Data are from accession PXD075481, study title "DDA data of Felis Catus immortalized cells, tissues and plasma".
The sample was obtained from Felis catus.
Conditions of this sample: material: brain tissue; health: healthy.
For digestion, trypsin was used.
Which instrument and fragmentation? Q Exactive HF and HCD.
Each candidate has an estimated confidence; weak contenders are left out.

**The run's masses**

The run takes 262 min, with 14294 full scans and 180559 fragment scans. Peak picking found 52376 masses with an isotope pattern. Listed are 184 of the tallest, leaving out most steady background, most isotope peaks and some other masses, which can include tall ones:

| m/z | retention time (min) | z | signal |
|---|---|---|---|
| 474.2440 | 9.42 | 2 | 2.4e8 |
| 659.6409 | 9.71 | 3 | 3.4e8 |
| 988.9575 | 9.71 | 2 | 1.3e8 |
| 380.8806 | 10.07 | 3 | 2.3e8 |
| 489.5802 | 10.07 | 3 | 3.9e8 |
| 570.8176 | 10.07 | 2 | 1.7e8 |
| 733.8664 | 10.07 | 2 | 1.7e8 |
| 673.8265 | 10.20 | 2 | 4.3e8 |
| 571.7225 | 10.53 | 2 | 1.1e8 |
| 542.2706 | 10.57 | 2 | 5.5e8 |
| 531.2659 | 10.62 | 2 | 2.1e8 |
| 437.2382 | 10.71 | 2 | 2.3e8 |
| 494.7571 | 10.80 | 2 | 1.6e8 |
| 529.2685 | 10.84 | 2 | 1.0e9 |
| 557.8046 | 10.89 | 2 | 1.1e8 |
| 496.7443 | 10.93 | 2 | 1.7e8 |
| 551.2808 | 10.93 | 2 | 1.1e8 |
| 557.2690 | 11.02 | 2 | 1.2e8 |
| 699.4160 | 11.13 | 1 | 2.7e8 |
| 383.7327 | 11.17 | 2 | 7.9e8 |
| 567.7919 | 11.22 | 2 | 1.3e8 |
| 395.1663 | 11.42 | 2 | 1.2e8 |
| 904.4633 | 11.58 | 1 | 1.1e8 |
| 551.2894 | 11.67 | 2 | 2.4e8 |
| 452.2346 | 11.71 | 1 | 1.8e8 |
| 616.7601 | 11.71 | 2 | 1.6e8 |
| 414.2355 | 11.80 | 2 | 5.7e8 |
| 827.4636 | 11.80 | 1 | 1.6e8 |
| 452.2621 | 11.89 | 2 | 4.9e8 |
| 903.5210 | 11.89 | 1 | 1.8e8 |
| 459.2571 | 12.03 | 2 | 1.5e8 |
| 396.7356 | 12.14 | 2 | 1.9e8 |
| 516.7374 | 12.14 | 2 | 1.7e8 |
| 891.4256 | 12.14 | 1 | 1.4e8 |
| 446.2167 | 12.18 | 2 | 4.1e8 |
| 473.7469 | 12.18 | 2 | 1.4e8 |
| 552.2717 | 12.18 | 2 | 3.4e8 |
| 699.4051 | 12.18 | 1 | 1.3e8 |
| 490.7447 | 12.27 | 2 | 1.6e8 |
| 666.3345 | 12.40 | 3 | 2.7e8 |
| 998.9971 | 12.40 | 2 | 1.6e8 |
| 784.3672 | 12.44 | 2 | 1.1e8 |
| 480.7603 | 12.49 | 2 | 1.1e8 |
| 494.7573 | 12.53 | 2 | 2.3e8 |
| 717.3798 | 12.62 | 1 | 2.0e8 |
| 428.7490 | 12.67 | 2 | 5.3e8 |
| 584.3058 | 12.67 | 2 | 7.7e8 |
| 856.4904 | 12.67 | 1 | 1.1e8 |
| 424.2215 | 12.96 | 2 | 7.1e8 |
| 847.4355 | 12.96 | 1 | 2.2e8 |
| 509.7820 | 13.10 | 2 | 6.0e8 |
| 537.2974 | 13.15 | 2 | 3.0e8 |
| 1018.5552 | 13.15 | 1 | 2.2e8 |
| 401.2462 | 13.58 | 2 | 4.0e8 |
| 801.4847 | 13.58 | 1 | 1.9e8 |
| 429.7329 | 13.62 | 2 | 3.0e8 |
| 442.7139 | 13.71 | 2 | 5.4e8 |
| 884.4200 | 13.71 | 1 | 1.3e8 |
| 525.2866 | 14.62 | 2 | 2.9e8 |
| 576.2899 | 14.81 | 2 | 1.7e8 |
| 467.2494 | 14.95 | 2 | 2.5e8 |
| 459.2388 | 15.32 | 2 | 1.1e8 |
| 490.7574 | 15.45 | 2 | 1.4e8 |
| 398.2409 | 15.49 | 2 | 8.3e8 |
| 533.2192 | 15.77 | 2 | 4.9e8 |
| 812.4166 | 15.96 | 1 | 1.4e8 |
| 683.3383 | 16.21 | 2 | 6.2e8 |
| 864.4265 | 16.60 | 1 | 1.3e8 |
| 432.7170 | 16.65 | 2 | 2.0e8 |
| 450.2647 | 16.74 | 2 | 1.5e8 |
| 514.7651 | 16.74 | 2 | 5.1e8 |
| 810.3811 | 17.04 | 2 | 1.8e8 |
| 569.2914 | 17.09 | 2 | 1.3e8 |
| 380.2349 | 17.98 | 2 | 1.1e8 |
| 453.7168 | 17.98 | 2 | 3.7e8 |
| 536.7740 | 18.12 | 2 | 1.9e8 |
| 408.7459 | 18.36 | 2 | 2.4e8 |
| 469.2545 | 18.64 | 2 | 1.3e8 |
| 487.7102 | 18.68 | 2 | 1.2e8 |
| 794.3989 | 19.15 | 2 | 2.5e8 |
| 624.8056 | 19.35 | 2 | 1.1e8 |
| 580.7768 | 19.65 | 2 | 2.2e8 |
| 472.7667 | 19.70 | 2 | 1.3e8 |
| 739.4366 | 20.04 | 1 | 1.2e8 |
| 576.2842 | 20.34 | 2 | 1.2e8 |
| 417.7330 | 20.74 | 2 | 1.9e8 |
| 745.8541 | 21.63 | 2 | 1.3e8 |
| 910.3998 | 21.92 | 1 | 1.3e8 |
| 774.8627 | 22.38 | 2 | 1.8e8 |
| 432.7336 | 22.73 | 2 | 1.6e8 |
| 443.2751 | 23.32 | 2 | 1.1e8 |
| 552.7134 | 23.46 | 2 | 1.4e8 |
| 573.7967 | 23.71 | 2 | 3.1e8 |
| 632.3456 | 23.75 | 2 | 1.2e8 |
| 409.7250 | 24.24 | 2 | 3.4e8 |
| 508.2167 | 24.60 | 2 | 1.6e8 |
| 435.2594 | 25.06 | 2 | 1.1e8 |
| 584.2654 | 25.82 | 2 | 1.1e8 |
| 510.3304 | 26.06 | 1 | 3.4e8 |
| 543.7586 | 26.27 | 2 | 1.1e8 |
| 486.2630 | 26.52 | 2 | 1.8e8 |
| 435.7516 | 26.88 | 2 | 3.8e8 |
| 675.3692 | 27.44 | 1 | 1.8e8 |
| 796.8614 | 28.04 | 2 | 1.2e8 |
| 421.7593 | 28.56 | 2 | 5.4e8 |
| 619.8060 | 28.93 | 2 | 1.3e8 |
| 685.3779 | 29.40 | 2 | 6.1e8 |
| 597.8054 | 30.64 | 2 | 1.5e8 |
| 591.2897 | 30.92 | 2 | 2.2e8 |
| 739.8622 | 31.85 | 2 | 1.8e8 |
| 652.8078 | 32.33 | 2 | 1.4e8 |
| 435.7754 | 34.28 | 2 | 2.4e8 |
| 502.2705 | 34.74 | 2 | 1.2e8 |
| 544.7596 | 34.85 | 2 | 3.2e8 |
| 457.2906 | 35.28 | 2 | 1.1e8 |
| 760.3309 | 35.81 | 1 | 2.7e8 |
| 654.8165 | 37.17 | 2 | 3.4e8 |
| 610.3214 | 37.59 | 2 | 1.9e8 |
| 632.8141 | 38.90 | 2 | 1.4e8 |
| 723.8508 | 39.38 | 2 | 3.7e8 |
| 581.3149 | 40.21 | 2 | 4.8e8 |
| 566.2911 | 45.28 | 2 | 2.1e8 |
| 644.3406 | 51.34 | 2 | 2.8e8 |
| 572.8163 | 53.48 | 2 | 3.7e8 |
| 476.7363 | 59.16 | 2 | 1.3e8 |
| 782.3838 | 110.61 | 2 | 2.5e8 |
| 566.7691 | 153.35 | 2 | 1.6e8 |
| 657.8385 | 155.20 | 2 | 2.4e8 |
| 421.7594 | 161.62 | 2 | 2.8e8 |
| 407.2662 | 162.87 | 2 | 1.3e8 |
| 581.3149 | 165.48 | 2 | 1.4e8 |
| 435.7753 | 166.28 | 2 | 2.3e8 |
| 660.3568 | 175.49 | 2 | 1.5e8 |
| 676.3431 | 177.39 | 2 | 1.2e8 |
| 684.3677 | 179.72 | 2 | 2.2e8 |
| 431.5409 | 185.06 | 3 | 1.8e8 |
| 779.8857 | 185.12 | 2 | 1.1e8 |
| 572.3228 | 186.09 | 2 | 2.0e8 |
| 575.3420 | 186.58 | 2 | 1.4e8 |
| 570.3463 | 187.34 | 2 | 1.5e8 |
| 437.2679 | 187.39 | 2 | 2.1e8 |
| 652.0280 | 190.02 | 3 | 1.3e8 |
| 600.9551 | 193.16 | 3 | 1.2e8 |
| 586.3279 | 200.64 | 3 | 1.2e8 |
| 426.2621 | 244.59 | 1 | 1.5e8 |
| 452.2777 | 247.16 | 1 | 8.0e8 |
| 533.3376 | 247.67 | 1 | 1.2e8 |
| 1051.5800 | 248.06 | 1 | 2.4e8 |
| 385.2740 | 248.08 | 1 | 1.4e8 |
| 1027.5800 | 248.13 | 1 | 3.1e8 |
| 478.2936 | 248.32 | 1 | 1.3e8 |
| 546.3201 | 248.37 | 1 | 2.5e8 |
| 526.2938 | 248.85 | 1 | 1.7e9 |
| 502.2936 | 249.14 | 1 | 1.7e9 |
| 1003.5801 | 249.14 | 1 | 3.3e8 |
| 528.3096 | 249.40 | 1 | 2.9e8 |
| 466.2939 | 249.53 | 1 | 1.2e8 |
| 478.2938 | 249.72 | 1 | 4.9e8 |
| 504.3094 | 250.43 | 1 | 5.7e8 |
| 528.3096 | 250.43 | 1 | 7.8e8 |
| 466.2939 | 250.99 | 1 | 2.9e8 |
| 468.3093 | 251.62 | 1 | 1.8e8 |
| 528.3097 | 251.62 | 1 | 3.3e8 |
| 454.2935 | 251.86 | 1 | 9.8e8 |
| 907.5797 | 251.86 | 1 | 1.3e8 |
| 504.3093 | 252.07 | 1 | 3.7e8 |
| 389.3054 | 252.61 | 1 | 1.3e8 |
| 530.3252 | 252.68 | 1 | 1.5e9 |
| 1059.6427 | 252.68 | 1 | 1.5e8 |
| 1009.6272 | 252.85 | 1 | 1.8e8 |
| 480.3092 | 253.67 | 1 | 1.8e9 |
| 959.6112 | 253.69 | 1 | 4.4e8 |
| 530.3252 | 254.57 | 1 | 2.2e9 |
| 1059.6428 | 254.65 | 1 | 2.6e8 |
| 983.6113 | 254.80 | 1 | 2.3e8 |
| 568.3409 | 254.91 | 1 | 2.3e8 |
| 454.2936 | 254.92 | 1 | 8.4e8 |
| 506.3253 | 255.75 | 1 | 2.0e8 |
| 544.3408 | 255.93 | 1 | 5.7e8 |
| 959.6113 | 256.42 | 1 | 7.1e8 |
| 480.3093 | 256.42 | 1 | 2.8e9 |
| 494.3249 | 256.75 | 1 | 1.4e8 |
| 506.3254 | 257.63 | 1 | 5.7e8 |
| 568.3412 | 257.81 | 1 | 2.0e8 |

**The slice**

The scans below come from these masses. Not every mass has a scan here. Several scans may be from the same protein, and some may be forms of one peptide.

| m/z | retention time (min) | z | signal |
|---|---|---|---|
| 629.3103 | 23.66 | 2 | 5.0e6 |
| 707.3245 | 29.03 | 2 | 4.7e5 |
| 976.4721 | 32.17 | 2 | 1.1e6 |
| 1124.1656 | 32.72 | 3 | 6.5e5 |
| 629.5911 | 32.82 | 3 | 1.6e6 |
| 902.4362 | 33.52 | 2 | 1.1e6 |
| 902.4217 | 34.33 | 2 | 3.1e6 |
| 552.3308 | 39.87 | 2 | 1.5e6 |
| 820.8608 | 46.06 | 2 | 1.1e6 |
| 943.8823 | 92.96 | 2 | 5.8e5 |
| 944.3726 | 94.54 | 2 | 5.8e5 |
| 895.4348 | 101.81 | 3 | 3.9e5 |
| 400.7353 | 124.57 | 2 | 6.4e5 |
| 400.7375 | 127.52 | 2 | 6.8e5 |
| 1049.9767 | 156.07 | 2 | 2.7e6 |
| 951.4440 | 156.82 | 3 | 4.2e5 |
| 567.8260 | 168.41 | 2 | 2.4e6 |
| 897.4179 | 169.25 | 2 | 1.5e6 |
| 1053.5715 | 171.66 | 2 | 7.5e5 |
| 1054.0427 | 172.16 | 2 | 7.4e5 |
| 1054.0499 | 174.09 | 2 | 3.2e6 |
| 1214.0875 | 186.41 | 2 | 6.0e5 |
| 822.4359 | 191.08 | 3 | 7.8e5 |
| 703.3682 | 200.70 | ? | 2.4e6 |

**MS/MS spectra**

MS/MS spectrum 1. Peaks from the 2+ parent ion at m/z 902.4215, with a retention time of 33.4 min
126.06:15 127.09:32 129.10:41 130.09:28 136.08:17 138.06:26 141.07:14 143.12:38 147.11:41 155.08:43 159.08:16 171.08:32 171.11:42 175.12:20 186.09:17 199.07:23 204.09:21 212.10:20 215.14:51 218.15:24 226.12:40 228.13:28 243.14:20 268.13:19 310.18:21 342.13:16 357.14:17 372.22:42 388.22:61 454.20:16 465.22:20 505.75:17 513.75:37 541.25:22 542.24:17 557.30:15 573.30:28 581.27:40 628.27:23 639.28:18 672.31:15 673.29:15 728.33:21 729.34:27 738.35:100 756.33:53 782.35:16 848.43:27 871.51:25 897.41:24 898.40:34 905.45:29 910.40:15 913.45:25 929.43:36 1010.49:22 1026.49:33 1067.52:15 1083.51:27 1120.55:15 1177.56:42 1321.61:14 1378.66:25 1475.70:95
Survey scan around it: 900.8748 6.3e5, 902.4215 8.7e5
Assigned peaks: 738.35 y17 2+, 1475.70 y17, 1177.56 y13, 171.11 b2, 581.27 y5, 143.12 a2, 905.45 y9, 228.13 b3, 729.34 y17-H2O 2+, 848.43 y8, 212.10 int PGG, 175.12 y1, 1120.55 y12, 1321.61 y15
Sequence: AVGTPGGSGGGTGPGISTMSR
Probability correct: 90%
Alternative assignments: none in contention
Source protein: BAT2 N-terminal domain-containing protein (PRRC2A, A0ABI7ZDB4)

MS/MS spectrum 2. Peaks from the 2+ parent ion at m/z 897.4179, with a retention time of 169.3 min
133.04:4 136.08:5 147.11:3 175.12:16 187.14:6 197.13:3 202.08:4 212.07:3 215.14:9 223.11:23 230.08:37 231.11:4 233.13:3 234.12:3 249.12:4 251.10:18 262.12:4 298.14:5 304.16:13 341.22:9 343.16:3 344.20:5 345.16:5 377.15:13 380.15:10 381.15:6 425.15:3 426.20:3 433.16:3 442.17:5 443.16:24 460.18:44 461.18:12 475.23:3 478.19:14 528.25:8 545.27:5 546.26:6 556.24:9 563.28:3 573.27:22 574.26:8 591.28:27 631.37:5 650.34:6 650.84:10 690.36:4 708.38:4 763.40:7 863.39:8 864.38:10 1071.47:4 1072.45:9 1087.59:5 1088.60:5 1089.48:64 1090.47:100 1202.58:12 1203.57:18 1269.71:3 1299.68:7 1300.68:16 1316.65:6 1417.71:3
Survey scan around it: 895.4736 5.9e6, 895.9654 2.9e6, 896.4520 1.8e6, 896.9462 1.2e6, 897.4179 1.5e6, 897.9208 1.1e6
Assigned peaks: -
Sequence: no confident match

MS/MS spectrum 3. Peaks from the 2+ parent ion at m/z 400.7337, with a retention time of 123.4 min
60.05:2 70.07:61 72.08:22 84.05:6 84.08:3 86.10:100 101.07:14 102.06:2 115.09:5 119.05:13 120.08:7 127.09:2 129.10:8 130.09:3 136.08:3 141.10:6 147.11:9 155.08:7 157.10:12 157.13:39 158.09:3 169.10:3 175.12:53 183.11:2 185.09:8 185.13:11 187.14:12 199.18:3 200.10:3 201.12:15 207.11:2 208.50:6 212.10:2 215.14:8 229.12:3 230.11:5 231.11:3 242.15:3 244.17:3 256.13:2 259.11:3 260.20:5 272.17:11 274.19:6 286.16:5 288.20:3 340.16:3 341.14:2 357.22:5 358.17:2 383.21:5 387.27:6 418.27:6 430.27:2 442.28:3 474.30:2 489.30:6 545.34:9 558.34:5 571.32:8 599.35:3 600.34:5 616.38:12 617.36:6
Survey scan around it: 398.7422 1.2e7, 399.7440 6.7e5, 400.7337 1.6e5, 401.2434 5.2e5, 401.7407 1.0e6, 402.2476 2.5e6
Assigned peaks: 86.10 L/I immonium, 70.07 P immonium, 175.12 y1, 72.08 V immonium, 201.12 int SI, 616.38 y6, 157.10 a2, 545.34 y5, 185.09 b2, 387.27 y3, 141.10 int PA-CO, 274.19 y2, 357.22 y7 2+, 230.11 int AAS, 158.09 y1-NH3, 599.35 y6-NH3, 169.10 int PA, 474.30 y4, 183.11 int SI-H2O, 256.13 b3, 212.10 int AAS-H2O, 60.05 a1
Sequence: SPAASIVR
Probability correct: 99%
Alternative assignments: none in contention
Source protein: Asparagine--tRNA ligase, cytoplasmic (NARS1, A0ABI7YM19)

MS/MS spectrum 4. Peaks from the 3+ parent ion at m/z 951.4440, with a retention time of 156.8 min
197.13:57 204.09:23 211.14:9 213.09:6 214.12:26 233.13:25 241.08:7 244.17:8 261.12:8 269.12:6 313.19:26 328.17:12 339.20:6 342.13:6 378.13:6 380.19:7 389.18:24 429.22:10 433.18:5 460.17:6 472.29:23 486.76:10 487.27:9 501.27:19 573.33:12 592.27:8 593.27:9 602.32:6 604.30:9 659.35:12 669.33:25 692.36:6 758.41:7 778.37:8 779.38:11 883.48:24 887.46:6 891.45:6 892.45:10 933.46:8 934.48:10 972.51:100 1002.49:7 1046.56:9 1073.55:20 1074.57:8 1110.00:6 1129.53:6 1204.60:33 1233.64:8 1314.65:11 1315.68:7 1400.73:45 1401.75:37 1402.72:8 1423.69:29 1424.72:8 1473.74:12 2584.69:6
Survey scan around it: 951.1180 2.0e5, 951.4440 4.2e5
Assigned peaks: 972.51 y9, 1400.73 y13, 1204.60 y11, 313.19 b3, 472.29 y4, 1073.55 y10, 328.17 int PVM, 573.33 y5, 486.76 y9 2+, 429.22 int PVMT, 604.30 b6, 692.36 y13-NH3 2+
Sequence: AIQAGYSQDDEC[Carbamidomethyl]IPVMTPSNTTPTVR via the M+1 peak
Probability correct: 70%
Alternative assignments: AIQAGYSQ[Deamidated]DDEC[Carbamidomethyl]IPVMTPSNTTPTVR (15%)
A deamidated peptide is hard to tell from a heavier isotope of the unmodified one.
Source protein: DLG associated protein 2 (DLGAP2, A0ABI7VWY7)

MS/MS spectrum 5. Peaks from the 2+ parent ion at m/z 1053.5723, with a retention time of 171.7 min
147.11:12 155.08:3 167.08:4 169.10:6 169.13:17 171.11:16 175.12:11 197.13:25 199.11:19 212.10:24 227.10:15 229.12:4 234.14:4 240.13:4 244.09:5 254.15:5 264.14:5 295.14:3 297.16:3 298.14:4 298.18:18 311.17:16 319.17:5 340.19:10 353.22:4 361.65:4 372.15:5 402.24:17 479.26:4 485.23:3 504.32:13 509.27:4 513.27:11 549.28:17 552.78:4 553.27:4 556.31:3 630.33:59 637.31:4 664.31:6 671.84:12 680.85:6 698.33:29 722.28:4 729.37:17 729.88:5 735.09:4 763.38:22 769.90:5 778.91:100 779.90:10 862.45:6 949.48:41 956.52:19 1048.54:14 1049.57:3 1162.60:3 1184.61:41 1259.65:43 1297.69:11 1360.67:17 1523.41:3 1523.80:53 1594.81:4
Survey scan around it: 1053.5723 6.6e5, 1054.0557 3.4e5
Assigned peaks: 1523.80 y15, 1184.61 y12, 956.52 y10, 171.11 b2, 175.12 y1, 1297.69 y13, 319.17 y3, 1594.81 y16
Sequence: GIVNGAAPELPMPTSGPVVGSR
Probability correct: 60%
Alternative assignments: none in contention
Source protein: V-type proton ATPase subunit B, brain isoform (PGM1, A0ABI7ZMF7), if the peptide is right

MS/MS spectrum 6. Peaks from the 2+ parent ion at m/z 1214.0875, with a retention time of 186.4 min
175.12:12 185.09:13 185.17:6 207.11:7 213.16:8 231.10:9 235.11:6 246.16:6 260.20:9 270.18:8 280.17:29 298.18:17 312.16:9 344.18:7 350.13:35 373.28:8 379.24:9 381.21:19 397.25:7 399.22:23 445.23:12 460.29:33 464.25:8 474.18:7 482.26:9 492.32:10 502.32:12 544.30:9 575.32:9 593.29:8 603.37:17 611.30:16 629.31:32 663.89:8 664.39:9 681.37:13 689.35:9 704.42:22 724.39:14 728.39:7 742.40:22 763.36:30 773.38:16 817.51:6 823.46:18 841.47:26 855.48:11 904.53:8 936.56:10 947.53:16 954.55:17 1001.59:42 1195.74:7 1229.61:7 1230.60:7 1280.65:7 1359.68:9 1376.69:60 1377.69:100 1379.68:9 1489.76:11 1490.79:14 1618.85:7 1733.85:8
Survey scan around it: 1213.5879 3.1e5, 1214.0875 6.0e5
Assigned peaks: -
Sequence: unassigned

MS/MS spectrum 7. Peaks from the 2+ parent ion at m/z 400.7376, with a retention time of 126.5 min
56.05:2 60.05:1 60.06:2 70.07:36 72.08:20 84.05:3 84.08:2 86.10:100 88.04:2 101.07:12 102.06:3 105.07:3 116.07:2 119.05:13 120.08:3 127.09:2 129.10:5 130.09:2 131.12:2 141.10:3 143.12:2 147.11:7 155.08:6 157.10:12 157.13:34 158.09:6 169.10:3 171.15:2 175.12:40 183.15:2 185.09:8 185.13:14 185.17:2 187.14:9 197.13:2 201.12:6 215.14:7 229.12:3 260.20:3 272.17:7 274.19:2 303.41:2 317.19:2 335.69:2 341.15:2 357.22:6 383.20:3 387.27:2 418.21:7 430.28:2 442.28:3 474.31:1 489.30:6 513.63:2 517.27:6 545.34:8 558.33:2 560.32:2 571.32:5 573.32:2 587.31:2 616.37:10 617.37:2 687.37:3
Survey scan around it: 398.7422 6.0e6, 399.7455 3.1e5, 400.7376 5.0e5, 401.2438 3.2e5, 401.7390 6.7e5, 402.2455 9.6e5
The same precursor as scan 3, but 3 min later. The peaks in common include that scan's b2, y1, y2, y3, y4, y5, y6 and y7 2+.
Assigned peaks: 86.10 L/I immonium, 175.12 y1, 70.07 P immonium, 72.08 V immonium, 157.10 a2, 616.37 y6, 185.09 b2, 545.34 y5, 357.22 y7 2+, 201.12 int SI, 158.09 y1-NH3, 141.10 int PA-CO, 169.10 int PA, 274.19 y2, 387.27 y3, 474.31 y4, 60.05 a1
Sequence: SPAASIVR
Probability correct: 99%
Alternative assignments: none in contention
Source protein: Asparagine--tRNA ligase, cytoplasmic (NARS1, A0ABI7YM19)

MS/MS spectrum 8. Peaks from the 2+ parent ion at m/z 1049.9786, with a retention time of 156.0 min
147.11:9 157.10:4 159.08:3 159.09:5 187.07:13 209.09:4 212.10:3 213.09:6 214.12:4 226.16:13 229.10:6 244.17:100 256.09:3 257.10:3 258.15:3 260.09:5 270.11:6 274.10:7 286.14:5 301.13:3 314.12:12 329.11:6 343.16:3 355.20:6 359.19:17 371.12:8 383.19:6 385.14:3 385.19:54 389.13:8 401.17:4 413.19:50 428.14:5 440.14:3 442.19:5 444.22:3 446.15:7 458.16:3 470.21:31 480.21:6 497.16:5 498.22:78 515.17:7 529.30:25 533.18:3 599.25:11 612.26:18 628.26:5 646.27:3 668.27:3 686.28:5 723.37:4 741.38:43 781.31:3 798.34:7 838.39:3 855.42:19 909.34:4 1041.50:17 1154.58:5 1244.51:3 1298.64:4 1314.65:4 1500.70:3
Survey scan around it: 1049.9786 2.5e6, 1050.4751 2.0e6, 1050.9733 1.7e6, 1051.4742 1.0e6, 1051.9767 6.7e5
Assigned peaks: 244.17 y2, 498.22 int PDGID, 385.19 a4, 413.19 b4, 741.38 y7, 470.21 b5, 529.30 y5, 855.42 y8, 359.19 y3, 1041.50 y9, 187.07 int GE, 226.16 y2-H2O, 314.12 b3, 599.25 b6, 147.11 y1, 389.13 int GESD, 274.10 int GES, 270.11 int PDG, 383.19 int PDGI, 229.10 a2, 213.09 int PD, 286.14 int VGE, 159.09 W immonium, 260.09 int SDG, 686.28 b7, 1154.58 y10, 1298.64 y12, 401.17 int DGID, 214.12 int GVG, 723.37 y7-H2O, 157.10 int GV, 1500.70 y14, 301.13 int WN, 838.39 y8-NH3, 668.27 b7-H2O, 257.10 b2, 212.10 int NP, 343.16 int GVGE, 258.15 int GSI, 159.08 int GE-CO, 444.22 int GSIW, 256.09 int GES-H2O
Sequence: C[Pyro-carbamidomethyl]IGVGESDGSIWNPDGIDPK
Probability correct: 75%
Alternative assignments: none in contention
Source protein: Glutamate dehydrogenase 1, mitochondrial (GLUD1, A0ABI7WMV6), if the peptide is right

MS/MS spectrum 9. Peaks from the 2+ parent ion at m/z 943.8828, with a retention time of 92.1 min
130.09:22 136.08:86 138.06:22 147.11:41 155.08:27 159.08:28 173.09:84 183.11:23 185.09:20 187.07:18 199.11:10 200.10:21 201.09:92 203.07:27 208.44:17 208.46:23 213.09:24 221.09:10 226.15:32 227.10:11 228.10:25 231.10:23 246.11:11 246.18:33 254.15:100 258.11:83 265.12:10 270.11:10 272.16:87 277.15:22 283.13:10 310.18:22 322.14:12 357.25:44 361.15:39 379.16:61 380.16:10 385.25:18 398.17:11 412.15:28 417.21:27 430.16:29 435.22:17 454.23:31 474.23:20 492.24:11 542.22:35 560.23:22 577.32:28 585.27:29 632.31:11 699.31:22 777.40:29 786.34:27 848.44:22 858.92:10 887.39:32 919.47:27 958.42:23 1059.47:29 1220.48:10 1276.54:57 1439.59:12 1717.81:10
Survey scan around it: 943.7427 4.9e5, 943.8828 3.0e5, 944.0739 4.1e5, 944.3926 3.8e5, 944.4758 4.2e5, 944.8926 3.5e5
Assigned peaks: 136.08 Y immonium, 379.16 int GTYG, 1276.54 y12, 147.11 y1, 887.39 y8, 454.23 y4, 1059.47 y10, 430.16 b5-H2O, 585.27 y5, 786.34 y7, 203.07 b2, 228.10 int SGT-H2O, 958.42 y9, 310.18 y2, 699.31 y6, 130.09 y1-NH3, 1439.59 y13, 322.14 int GTY, 246.11 int SGT
Sequence: SDSGTYGC[Carbamidomethyl]TATSNMGSYK
Probability correct: 99%
Alternative assignments: none in contention
Source protein: Ig-like domain-containing protein (CADM3, A0ABI7XJQ6)

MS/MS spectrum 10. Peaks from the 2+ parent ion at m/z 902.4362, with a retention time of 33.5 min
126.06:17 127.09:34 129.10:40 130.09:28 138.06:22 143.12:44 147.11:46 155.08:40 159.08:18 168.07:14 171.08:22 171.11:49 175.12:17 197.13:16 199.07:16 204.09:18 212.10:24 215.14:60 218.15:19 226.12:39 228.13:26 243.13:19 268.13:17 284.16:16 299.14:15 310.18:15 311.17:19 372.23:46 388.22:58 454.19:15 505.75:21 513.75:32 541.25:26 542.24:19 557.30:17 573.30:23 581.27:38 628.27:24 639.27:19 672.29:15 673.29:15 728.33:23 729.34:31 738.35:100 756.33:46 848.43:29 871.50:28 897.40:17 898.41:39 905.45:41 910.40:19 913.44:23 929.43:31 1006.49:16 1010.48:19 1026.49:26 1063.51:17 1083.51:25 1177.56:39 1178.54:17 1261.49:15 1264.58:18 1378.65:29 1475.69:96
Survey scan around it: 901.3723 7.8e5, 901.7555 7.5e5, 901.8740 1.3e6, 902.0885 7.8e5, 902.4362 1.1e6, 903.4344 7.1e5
The same precursor as scan 1 and at about the same time. Shared peaks include that scan's b3, y1, y5, y8, y9, y13, y17 and y17 2+.
Assigned peaks: 738.35 y17 2+, 1475.69 y17, 171.11 b2, 143.12 a2, 905.45 y9, 1177.56 y13, 581.27 y5, 729.34 y17-H2O 2+, 848.43 y8, 1378.65 y16, 228.13 b3, 212.10 int PGG, 311.17 b4-H2O, 1264.58 y14, 175.12 y1, 1063.51 y11, 1006.49 y10, 299.14 int PGGS
Sequence: AVGTPGGSGGGTGPGISTMSR
Probability correct: 99%
Alternative assignments: none in contention
Source protein: BAT2 N-terminal domain-containing protein (PRRC2A, A0ABI7ZDB4)

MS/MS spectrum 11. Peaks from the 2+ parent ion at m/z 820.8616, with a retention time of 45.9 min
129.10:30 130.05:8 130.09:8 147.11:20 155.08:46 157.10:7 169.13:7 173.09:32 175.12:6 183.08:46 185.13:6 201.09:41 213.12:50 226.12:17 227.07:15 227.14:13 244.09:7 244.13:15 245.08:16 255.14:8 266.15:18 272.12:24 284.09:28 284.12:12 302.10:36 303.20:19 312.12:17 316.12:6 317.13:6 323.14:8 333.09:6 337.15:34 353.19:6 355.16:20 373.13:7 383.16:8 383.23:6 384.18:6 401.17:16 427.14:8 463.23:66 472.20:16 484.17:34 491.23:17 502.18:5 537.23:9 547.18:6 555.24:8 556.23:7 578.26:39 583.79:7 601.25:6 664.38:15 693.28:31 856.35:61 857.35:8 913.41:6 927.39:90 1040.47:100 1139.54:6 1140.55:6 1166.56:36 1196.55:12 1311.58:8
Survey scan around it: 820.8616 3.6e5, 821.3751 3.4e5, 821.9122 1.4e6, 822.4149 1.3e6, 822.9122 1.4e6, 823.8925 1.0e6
Assigned peaks: 1040.47 y9, 927.39 y8, 463.23 y4, 856.35 y7, 183.08 b2-H2O, 201.09 b2, 578.26 y5, 302.10 int EDG, 484.17 b5-H2O, 173.09 a2, 693.28 y6, 129.10 y1-H2O, 284.09 int EDG-H2O, 272.12 int DGV, 147.11 y1, 303.20 y3, 312.12 b3-H2O, 401.17 int EDGV, 245.08 int ED, 227.07 int ED-H2O, 1311.58 y12, 130.09 y1-NH3, 427.14 b4-H2O, 373.13 int AEDG, 157.10 int GV, 601.25 b6, 316.12 int AED, 185.13 int IA, 1140.55 y10 iso1, 333.09 int DC[Carbamidomethyl]G, 317.13 int C[Carbamidomethyl]GV, 1139.54 y10, 502.18 b5
Sequence: EAEDGVIAYDDC[Carbamidomethyl]GVK
Probability correct: 99%
Alternative assignments: none in contention
Source protein: Cold shock domain containing E1 (CSDE1, A0ABI7YGP8)

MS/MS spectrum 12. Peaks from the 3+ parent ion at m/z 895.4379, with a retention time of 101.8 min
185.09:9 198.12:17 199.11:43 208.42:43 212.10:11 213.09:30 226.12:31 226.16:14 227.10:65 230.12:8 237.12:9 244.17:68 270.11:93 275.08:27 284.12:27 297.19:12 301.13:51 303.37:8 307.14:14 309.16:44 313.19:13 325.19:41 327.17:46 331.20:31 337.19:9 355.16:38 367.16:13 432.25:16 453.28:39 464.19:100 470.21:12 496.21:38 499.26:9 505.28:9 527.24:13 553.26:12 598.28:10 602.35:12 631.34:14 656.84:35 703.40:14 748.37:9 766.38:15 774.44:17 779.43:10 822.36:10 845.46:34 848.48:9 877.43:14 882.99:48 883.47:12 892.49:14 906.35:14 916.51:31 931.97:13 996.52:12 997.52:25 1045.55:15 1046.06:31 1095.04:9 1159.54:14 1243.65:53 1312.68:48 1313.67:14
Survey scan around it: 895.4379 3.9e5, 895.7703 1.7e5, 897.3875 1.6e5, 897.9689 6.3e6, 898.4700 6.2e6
Assigned peaks: -
Sequence: no confident match

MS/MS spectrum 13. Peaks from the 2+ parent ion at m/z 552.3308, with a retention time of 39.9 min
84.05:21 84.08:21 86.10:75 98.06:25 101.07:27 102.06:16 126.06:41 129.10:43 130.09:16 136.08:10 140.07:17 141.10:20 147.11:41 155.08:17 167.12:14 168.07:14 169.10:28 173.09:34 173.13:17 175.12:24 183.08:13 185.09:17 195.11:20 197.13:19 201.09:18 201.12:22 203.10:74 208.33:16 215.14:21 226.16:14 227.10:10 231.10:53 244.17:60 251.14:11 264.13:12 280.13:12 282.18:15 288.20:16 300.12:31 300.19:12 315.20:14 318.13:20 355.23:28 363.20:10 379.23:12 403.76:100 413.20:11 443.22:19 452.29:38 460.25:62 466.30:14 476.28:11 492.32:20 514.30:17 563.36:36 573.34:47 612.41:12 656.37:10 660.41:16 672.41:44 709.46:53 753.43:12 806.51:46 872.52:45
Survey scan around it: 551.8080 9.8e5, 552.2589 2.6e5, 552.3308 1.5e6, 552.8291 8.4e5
Assigned peaks: 403.76 y8 2+, 86.10 L/I immonium, 244.17 y2, 709.46 y7, 806.51 y8, 129.10 y1-H2O, 147.11 y1, 452.29 y9 2+, 563.36 int PPALLA, 173.09 a2, 355.23 y7 2+, 84.05 E-H2O immonium, 84.08 K-NH3 immonium, 492.32 int PPALL, 201.09 b2, 130.09 y1-NH3, 102.06 a1, 282.18 int PAL, 315.20 y3, 466.30 int PALLA, 226.16 y2-H2O, 183.08 b2-H2O, 612.41 y6, 280.13 b3-H2O, 379.23 int PPAL, 476.28 int PPPAL, 363.20 int APPP
Sequence: EAPPPALLAPK
Probability correct: 99%
Alternative assignments: none in contention
Source protein: BAT2 N-terminal domain-containing protein (PRRC2A, A0ABI7ZDB4)

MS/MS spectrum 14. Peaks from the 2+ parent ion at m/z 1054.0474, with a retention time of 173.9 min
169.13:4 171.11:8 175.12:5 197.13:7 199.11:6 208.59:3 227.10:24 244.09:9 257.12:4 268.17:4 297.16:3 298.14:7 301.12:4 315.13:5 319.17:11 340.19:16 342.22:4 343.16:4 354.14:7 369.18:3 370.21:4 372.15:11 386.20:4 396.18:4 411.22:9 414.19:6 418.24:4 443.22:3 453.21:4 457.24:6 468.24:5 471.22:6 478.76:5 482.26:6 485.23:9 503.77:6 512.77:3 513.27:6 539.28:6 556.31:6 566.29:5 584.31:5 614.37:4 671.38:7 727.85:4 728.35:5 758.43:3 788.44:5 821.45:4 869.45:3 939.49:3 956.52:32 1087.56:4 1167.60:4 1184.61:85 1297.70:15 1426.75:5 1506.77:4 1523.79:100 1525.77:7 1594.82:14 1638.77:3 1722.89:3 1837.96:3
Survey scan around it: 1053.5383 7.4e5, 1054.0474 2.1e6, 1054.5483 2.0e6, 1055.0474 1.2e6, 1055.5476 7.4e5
Assigned peaks: 1523.79 y15, 1184.61 y12, 956.52 y10, 227.10 int PE, 340.19 int PEL, 1297.70 y13, 1594.82 y16, 319.17 y3, 244.09 int N[Deamidated]GA, 411.22 int APEL, 171.11 b2, 298.14 int APE, 197.13 int PV, 671.38 y7, 513.27 b6, 539.28 int PTSGPV, 556.31 a7, 199.11 int PT, 175.12 y1, 1426.75 y14, 584.31 b7, 315.13 int N[Deamidated]GAA, 566.29 b7-H2O, 614.37 y6, 343.16 int VN[Deamidated]GA, 169.13 int PV-CO, 1087.56 y11, 418.24 y4, 1506.77 y15-NH3, 939.49 y10-NH3, 369.18 int AAPE, 1722.89 y18, 758.43 y8, 297.16 int GAAP
Sequence: GIVN[Deamidated]GAAPELPMPTSGPVVGSR
Probability correct: 90%
Alternative assignments: none in contention
Source protein: V-type proton ATPase subunit B, brain isoform (PGM1, A0ABI7ZMF7)

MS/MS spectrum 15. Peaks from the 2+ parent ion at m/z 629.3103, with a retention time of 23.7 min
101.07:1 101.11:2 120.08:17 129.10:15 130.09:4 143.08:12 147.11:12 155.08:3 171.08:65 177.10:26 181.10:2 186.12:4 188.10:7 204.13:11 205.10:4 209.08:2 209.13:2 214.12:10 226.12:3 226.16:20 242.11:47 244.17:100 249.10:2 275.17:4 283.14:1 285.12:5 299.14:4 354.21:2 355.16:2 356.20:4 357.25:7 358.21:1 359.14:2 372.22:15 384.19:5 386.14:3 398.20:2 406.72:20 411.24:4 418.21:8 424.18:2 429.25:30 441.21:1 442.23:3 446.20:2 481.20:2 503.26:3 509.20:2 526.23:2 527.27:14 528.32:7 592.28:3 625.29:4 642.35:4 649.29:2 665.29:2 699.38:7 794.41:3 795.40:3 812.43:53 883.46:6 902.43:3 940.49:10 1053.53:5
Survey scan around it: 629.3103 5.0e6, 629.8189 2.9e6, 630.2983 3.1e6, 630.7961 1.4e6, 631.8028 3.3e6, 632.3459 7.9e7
Assigned peaks: -
Sequence: unknown

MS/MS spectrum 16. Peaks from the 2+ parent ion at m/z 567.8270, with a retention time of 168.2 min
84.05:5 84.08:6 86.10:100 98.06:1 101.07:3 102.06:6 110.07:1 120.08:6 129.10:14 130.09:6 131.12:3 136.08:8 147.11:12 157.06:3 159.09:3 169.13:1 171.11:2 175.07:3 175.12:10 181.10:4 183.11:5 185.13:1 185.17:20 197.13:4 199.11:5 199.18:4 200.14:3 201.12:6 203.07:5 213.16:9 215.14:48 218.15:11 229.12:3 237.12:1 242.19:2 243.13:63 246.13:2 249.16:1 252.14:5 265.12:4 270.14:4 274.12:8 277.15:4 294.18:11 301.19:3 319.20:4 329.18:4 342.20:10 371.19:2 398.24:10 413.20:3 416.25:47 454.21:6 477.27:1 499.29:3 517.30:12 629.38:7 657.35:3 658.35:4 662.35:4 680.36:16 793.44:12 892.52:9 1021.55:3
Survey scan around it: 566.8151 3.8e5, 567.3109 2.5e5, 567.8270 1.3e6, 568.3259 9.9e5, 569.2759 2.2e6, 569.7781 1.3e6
Assigned peaks: 86.10 L/I immonium, 243.13 b2, 215.14 a2, 416.25 y4, 185.17 int VL-CO, 680.36 y6, 129.10 y1-H2O, 793.44 y7, 147.11 y1, 517.30 y5, 218.15 y2, 398.24 y4-H2O, 342.20 b3, 213.16 int VL, 892.52 y8, 136.08 Y immonium, 84.08 K-NH3 immonium, 201.12 y2-NH3, 102.06 E immonium, 130.09 y1-NH3, 252.14 int PTA-H2O, 84.05 E-H2O immonium, 199.11 int TP, 277.15 int LY, 662.35 y6-H2O, 319.20 y3, 181.10 int TP-H2O, 270.14 int PTA, 265.12 int YT, 200.14 y2-H2O, 301.19 y3-H2O, 1021.55 y9, 499.29 y5-H2O, 229.12 int EV, 371.19 int TPTA, 171.11 int TP-CO, 477.27 int VLYT, 237.12 int YT-CO, 249.16 int LY-CO
Sequence: IEVLYTPTAK
Probability correct: 99%
Alternative assignments: none in contention
Source protein: Ig-like domain-containing protein (CADM3, A0ABI7XJQ6)

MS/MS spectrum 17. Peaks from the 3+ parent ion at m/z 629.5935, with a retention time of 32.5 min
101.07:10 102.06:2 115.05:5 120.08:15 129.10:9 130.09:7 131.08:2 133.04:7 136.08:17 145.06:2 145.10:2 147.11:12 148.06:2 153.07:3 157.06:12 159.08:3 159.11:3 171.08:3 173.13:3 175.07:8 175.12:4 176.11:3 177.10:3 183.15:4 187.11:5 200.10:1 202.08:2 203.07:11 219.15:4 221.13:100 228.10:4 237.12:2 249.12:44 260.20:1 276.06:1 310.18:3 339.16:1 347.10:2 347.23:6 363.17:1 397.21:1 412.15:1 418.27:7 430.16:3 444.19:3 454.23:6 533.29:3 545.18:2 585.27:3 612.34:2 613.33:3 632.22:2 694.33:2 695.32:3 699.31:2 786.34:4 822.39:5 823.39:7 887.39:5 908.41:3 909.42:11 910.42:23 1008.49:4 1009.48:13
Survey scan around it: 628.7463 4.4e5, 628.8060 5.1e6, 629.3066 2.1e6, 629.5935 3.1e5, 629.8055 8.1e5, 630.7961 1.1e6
Same neutral mass as scan 9, at another charge, but 60 min earlier. Shared peaks include scan 9's b2, y1, y2, y4, y5, y6, y7 and y8.
Assigned peaks: 136.08 Y immonium, 147.11 y1, 203.07 b2, 129.10 y1-H2O, 175.07 a2, 133.04 C(cam) immonium, 130.09 y1-NH3, 454.23 y4, 887.39 y8, 786.34 y7, 585.27 y5, 430.16 b5-H2O, 310.18 y2, 699.31 y6, 397.21 y3
Sequence: SDSGTYGC[Carbamidomethyl]TATSNMGSYK
Probability correct: 99%
Alternative assignments: none in contention
Source protein: Ig-like domain-containing protein (CADM3, A0ABI7XJQ6)
Likely also present: TFVSGAC[Carbamidomethyl]DASIK, charge 2, m/z 628.30; its peaks: 249.12 b2, 260.20 y2, 347.23 y3, 418.27 y4, 533.29 y5, 908.41 y9

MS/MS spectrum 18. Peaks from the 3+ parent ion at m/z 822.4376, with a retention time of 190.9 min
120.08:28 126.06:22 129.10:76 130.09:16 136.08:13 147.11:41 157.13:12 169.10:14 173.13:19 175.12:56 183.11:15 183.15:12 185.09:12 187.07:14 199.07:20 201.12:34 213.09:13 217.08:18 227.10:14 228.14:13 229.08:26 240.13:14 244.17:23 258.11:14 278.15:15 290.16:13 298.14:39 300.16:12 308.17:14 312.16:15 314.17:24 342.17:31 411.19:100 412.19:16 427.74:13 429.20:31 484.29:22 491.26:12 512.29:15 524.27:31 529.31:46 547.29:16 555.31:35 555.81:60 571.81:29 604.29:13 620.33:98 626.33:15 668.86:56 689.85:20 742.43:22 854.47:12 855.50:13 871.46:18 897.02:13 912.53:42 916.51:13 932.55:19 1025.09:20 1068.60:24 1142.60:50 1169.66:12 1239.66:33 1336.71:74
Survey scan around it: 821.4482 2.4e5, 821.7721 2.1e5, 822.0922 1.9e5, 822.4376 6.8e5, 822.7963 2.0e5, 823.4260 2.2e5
Assigned peaks: 175.12 y1, 529.31 y5, 912.53 y9, 1068.60 y22 2+, 742.43 y7, 199.07 b2-H2O, 1025.09 y21 2+, 932.55 y19 2+, 217.08 b2, 512.29 y5-NH3, 312.16 b3-H2O, 855.50 y8, 897.02 y18 2+, 1169.66 y12
Sequence: ESLSGQAASRPLVASVGLNVPASVR
Probability correct: 90%
Alternative assignments: none in contention
Source protein: Cytochrome b-c1 complex subunit Rieske, mitochondrial (UQCRFS1, A0ABI7W692)

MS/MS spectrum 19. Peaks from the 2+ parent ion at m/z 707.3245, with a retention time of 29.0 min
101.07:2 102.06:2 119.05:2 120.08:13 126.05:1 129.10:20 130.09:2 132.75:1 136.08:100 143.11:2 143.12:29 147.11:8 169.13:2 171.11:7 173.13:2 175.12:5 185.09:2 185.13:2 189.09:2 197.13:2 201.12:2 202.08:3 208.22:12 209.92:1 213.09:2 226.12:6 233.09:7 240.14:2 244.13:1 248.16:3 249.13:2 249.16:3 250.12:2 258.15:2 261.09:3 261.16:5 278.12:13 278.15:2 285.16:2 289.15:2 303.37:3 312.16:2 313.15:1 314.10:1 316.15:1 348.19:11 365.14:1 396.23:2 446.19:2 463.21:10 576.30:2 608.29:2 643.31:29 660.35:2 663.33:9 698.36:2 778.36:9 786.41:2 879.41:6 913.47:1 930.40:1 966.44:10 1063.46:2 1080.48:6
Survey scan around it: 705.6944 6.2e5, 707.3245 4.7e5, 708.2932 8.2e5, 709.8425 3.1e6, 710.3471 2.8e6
Assigned peaks: 136.08 Y immonium, 143.12 a2, 129.10 y1-H2O, 278.12 int YN, 348.19 y3, 463.21 y4, 966.44 y9, 663.33 y6, 778.36 y7, 147.11 y1, 171.11 b2, 1080.48 y10, 879.41 y8, 261.16 y2, 202.08 int NS, 130.09 y1-NH3, 250.12 int YN-CO, 173.13 int SL-CO, 576.30 y5, 446.19 y4-NH3, 201.12 int SL, 1063.46 y10-NH3, 189.09 int ST, 316.15 int DSL, 365.14 int YNS, 244.13 y2-NH3
Sequence: GLYNSTDSLDSNK
Probability correct: 99%
Alternative assignments: none in contention
Source protein: DLG associated protein 2 (DLGAP2, A0ABI7VWY7)

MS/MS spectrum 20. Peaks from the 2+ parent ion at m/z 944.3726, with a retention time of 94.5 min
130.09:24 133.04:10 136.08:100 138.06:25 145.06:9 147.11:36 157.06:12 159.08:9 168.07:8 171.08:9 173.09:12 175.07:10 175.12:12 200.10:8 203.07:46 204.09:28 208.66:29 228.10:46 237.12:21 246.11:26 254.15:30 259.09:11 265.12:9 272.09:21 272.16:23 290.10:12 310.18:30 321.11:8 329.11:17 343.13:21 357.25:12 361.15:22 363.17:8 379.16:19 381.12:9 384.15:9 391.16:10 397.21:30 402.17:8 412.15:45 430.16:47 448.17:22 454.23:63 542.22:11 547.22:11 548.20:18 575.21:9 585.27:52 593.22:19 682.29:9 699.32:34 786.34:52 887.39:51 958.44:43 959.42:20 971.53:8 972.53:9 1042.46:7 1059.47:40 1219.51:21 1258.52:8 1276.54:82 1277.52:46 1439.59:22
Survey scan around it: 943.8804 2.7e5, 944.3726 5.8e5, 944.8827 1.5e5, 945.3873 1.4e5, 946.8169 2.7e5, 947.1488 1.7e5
Assigned peaks: 136.08 Y immonium, 1276.54 y12, 454.23 y4, 585.27 y5, 786.34 y7, 887.39 y8, 430.16 b5-H2O, 228.10 int SGT-H2O, 203.07 b2, 958.44 y9, 1059.47 y10, 147.11 y1, 699.32 y6, 310.18 y2, 397.21 y3, 246.11 int SGT, 130.09 y1-NH3, 448.17 b5, 1439.59 y13, 237.12 int TY-CO, 272.09 b3-H2O, 1219.51 y11, 593.22 b6-H2O, 329.11 b4-H2O, 173.09 int TA, 290.10 b3, 175.07 a2, 133.04 C(cam) immonium, 145.06 int SG, 159.08 int GT, 682.29 y6-NH3, 265.12 int TY, 381.12 int YGC[Carbamidomethyl], 1258.52 y12-H2O, 1042.46 y10-NH3
Sequence: SDSGTYGC[Carbamidomethyl]TATSNMGSYK via the M+1 peak
Probability correct: 90%
Alternative assignments: none in contention
Source protein: Ig-like domain-containing protein (CADM3, A0ABI7XJQ6)

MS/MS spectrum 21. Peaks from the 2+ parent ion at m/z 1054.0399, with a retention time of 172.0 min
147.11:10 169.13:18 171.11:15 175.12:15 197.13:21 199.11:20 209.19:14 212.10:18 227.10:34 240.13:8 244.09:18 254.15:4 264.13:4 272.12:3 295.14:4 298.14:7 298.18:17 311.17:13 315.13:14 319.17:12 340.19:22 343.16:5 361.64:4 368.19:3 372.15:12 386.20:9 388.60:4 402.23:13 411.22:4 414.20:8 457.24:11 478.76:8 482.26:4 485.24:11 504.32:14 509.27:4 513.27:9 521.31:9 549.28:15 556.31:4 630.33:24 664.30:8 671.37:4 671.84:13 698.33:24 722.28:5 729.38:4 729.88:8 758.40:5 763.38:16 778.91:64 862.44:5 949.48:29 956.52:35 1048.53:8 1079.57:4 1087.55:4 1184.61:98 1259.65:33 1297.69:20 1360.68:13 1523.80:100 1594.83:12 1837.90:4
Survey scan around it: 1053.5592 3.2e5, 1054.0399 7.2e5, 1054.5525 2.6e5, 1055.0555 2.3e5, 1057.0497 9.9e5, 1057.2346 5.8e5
The same precursor as scan 14, but 2 min earlier. Shared peaks include that scan's y3, y7, y10, y11, y12, y13, y15 and y16.
Assigned peaks: 1523.80 y15, 1184.61 y12, 956.52 y10, 340.19 int PEL, 1297.69 y13, 244.09 int N[Deamidated]GA, 175.12 y1, 171.11 b2, 315.13 int N[Deamidated]GAA, 319.17 y3, 1594.83 y16, 513.27 b6, 240.13 int AAP, 298.14 int APE, 343.16 int VN[Deamidated]GA, 758.40 y8, 254.15 int GPV, 411.22 int APEL, 1837.90 y19, 671.37 y7, 1087.55 y11, 272.12 int VN[Deamidated]G
Sequence: GIVN[Deamidated]GAAPELPMPTSGPVVGSR
Probability correct: 95%
Alternative assignments: none in contention
Source protein: V-type proton ATPase subunit B, brain isoform (PGM1, A0ABI7ZMF7)

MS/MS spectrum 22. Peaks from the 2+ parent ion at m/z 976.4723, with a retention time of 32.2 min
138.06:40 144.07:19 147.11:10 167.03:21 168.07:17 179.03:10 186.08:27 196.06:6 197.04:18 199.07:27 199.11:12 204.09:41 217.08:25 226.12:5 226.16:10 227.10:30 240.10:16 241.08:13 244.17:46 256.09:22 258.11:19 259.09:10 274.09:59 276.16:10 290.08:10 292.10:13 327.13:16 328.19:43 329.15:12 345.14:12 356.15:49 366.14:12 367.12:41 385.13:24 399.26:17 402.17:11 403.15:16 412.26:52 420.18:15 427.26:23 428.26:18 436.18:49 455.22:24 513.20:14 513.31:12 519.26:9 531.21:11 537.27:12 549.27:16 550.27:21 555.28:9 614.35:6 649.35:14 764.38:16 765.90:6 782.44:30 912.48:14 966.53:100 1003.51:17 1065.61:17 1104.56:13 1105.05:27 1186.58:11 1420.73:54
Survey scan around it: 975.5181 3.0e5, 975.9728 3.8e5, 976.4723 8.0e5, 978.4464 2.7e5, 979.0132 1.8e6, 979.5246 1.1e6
Assigned peaks: 966.53 y10, 1420.73 y14, 412.26 y4, 356.15 int PEE, 244.17 y2, 782.44 y8, 455.22 int PEEV, 385.13 b4-H2O, 256.09 b3-H2O, 1065.61 y11, 403.15 b4, 327.13 int SEQ-H2O, 513.20 b5-H2O, 513.31 y5, 345.14 int SEQ, 402.17 int GSEQ, 531.21 b5, 226.16 y2-H2O, 147.11 y1, 555.28 int PSPATT, 765.90 y15-H2O 2+, 614.35 y6
Sequence: EGSEQPEEVPSPATTPAPK via the M+1 peak
Probability correct: 98%
Alternative assignments: none in contention
Source protein: BAT2 N-terminal domain-containing protein (PRRC2A, A0ABI7ZDB4)

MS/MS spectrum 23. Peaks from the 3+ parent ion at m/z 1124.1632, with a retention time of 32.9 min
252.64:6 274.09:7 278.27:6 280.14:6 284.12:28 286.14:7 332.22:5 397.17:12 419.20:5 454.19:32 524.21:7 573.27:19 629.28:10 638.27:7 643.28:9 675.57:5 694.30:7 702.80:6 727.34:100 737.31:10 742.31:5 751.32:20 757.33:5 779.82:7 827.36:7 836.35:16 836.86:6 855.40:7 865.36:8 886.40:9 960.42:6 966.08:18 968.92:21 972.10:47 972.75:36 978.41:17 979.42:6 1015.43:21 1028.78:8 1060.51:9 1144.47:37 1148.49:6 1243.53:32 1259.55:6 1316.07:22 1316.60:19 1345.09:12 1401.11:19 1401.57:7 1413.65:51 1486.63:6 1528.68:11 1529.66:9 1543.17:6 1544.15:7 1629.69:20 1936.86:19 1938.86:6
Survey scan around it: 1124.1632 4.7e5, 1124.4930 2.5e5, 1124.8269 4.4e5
Assigned peaks: -
Sequence: not identified

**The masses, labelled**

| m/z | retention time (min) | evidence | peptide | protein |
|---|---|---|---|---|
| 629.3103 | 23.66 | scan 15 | unknown | - |
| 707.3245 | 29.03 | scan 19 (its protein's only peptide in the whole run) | GLYNSTDSLDSNK | DLGAP2 (rests on one peptide) |
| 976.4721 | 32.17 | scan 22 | EGSEQPEEVPSPATTPAPK via the M+1 peak | PRRC2A |
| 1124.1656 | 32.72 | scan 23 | unknown | - |
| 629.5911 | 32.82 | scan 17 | SDSGTYGC[Carbamidomethyl]TATSNMGSYK | CADM3 |
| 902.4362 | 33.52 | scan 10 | AVGTPGGSGGGTGPGISTMSR | PRRC2A |
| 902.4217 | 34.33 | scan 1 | AVGTPGGSGGGTGPGISTMSR | PRRC2A |
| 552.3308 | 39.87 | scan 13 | EAPPPALLAPK | PRRC2A |
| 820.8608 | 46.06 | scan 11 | EAEDGVIAYDDC[Carbamidomethyl]GVK | CSDE1 |
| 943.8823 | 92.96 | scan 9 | SDSGTYGC[Carbamidomethyl]TATSNMGSYK | CADM3 |
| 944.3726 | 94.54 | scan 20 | SDSGTYGC[Carbamidomethyl]TATSNMGSYK via the M+1 peak | CADM3 |
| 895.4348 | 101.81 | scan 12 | unknown | - |
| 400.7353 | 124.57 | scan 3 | SPAASIVR | NARS1 |
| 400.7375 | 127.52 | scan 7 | SPAASIVR | NARS1 |
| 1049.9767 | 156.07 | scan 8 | C[Pyro-carbamidomethyl]IGVGESDGSIWNPDGIDPK (uncertain) | GLUD1, if the peptide is right |
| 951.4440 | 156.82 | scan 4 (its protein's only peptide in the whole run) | AIQAGYSQDDEC[Carbamidomethyl]IPVMTPSNTTPTVR via the M+1 peak (uncertain) | DLGAP2 (rests on one peptide) |
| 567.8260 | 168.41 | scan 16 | IEVLYTPTAK | CADM3 |
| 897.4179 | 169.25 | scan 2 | unknown | - |
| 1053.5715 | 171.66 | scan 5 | GIVNGAAPELPMPTSGPVVGSR (uncertain) | PGM1, if the peptide is right |
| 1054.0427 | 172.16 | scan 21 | GIVN[Deamidated]GAAPELPMPTSGPVVGSR | PGM1 |
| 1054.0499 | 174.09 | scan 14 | GIVN[Deamidated]GAAPELPMPTSGPVVGSR | PGM1 |
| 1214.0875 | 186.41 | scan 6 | unknown | - |
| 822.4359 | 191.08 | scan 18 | ESLSGQAASRPLVASVGLNVPASVR | UQCRFS1 |
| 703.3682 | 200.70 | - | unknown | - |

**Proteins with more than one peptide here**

- Scans 1, 10, 13 and 22: 3 peptides of BAT2 N-terminal domain-containing protein (PRRC2A, A0ABI7ZDB4). These scans cover residues 597-615 and 1344-1375 of its 2161 residues.
- Scans 4 and 19: 2 peptides of DLG associated protein 2 (DLGAP2, A0ABI7VWY7). These scans cover residues 620-645 and 704-716 of its 1088 residues.
- Scans 9, 16, 17 and 20: 2 peptides of Ig-like domain-containing protein (CADM3, A0ABI7XJQ6). These scans cover residues 310-319 and 375-392 of its 481 residues.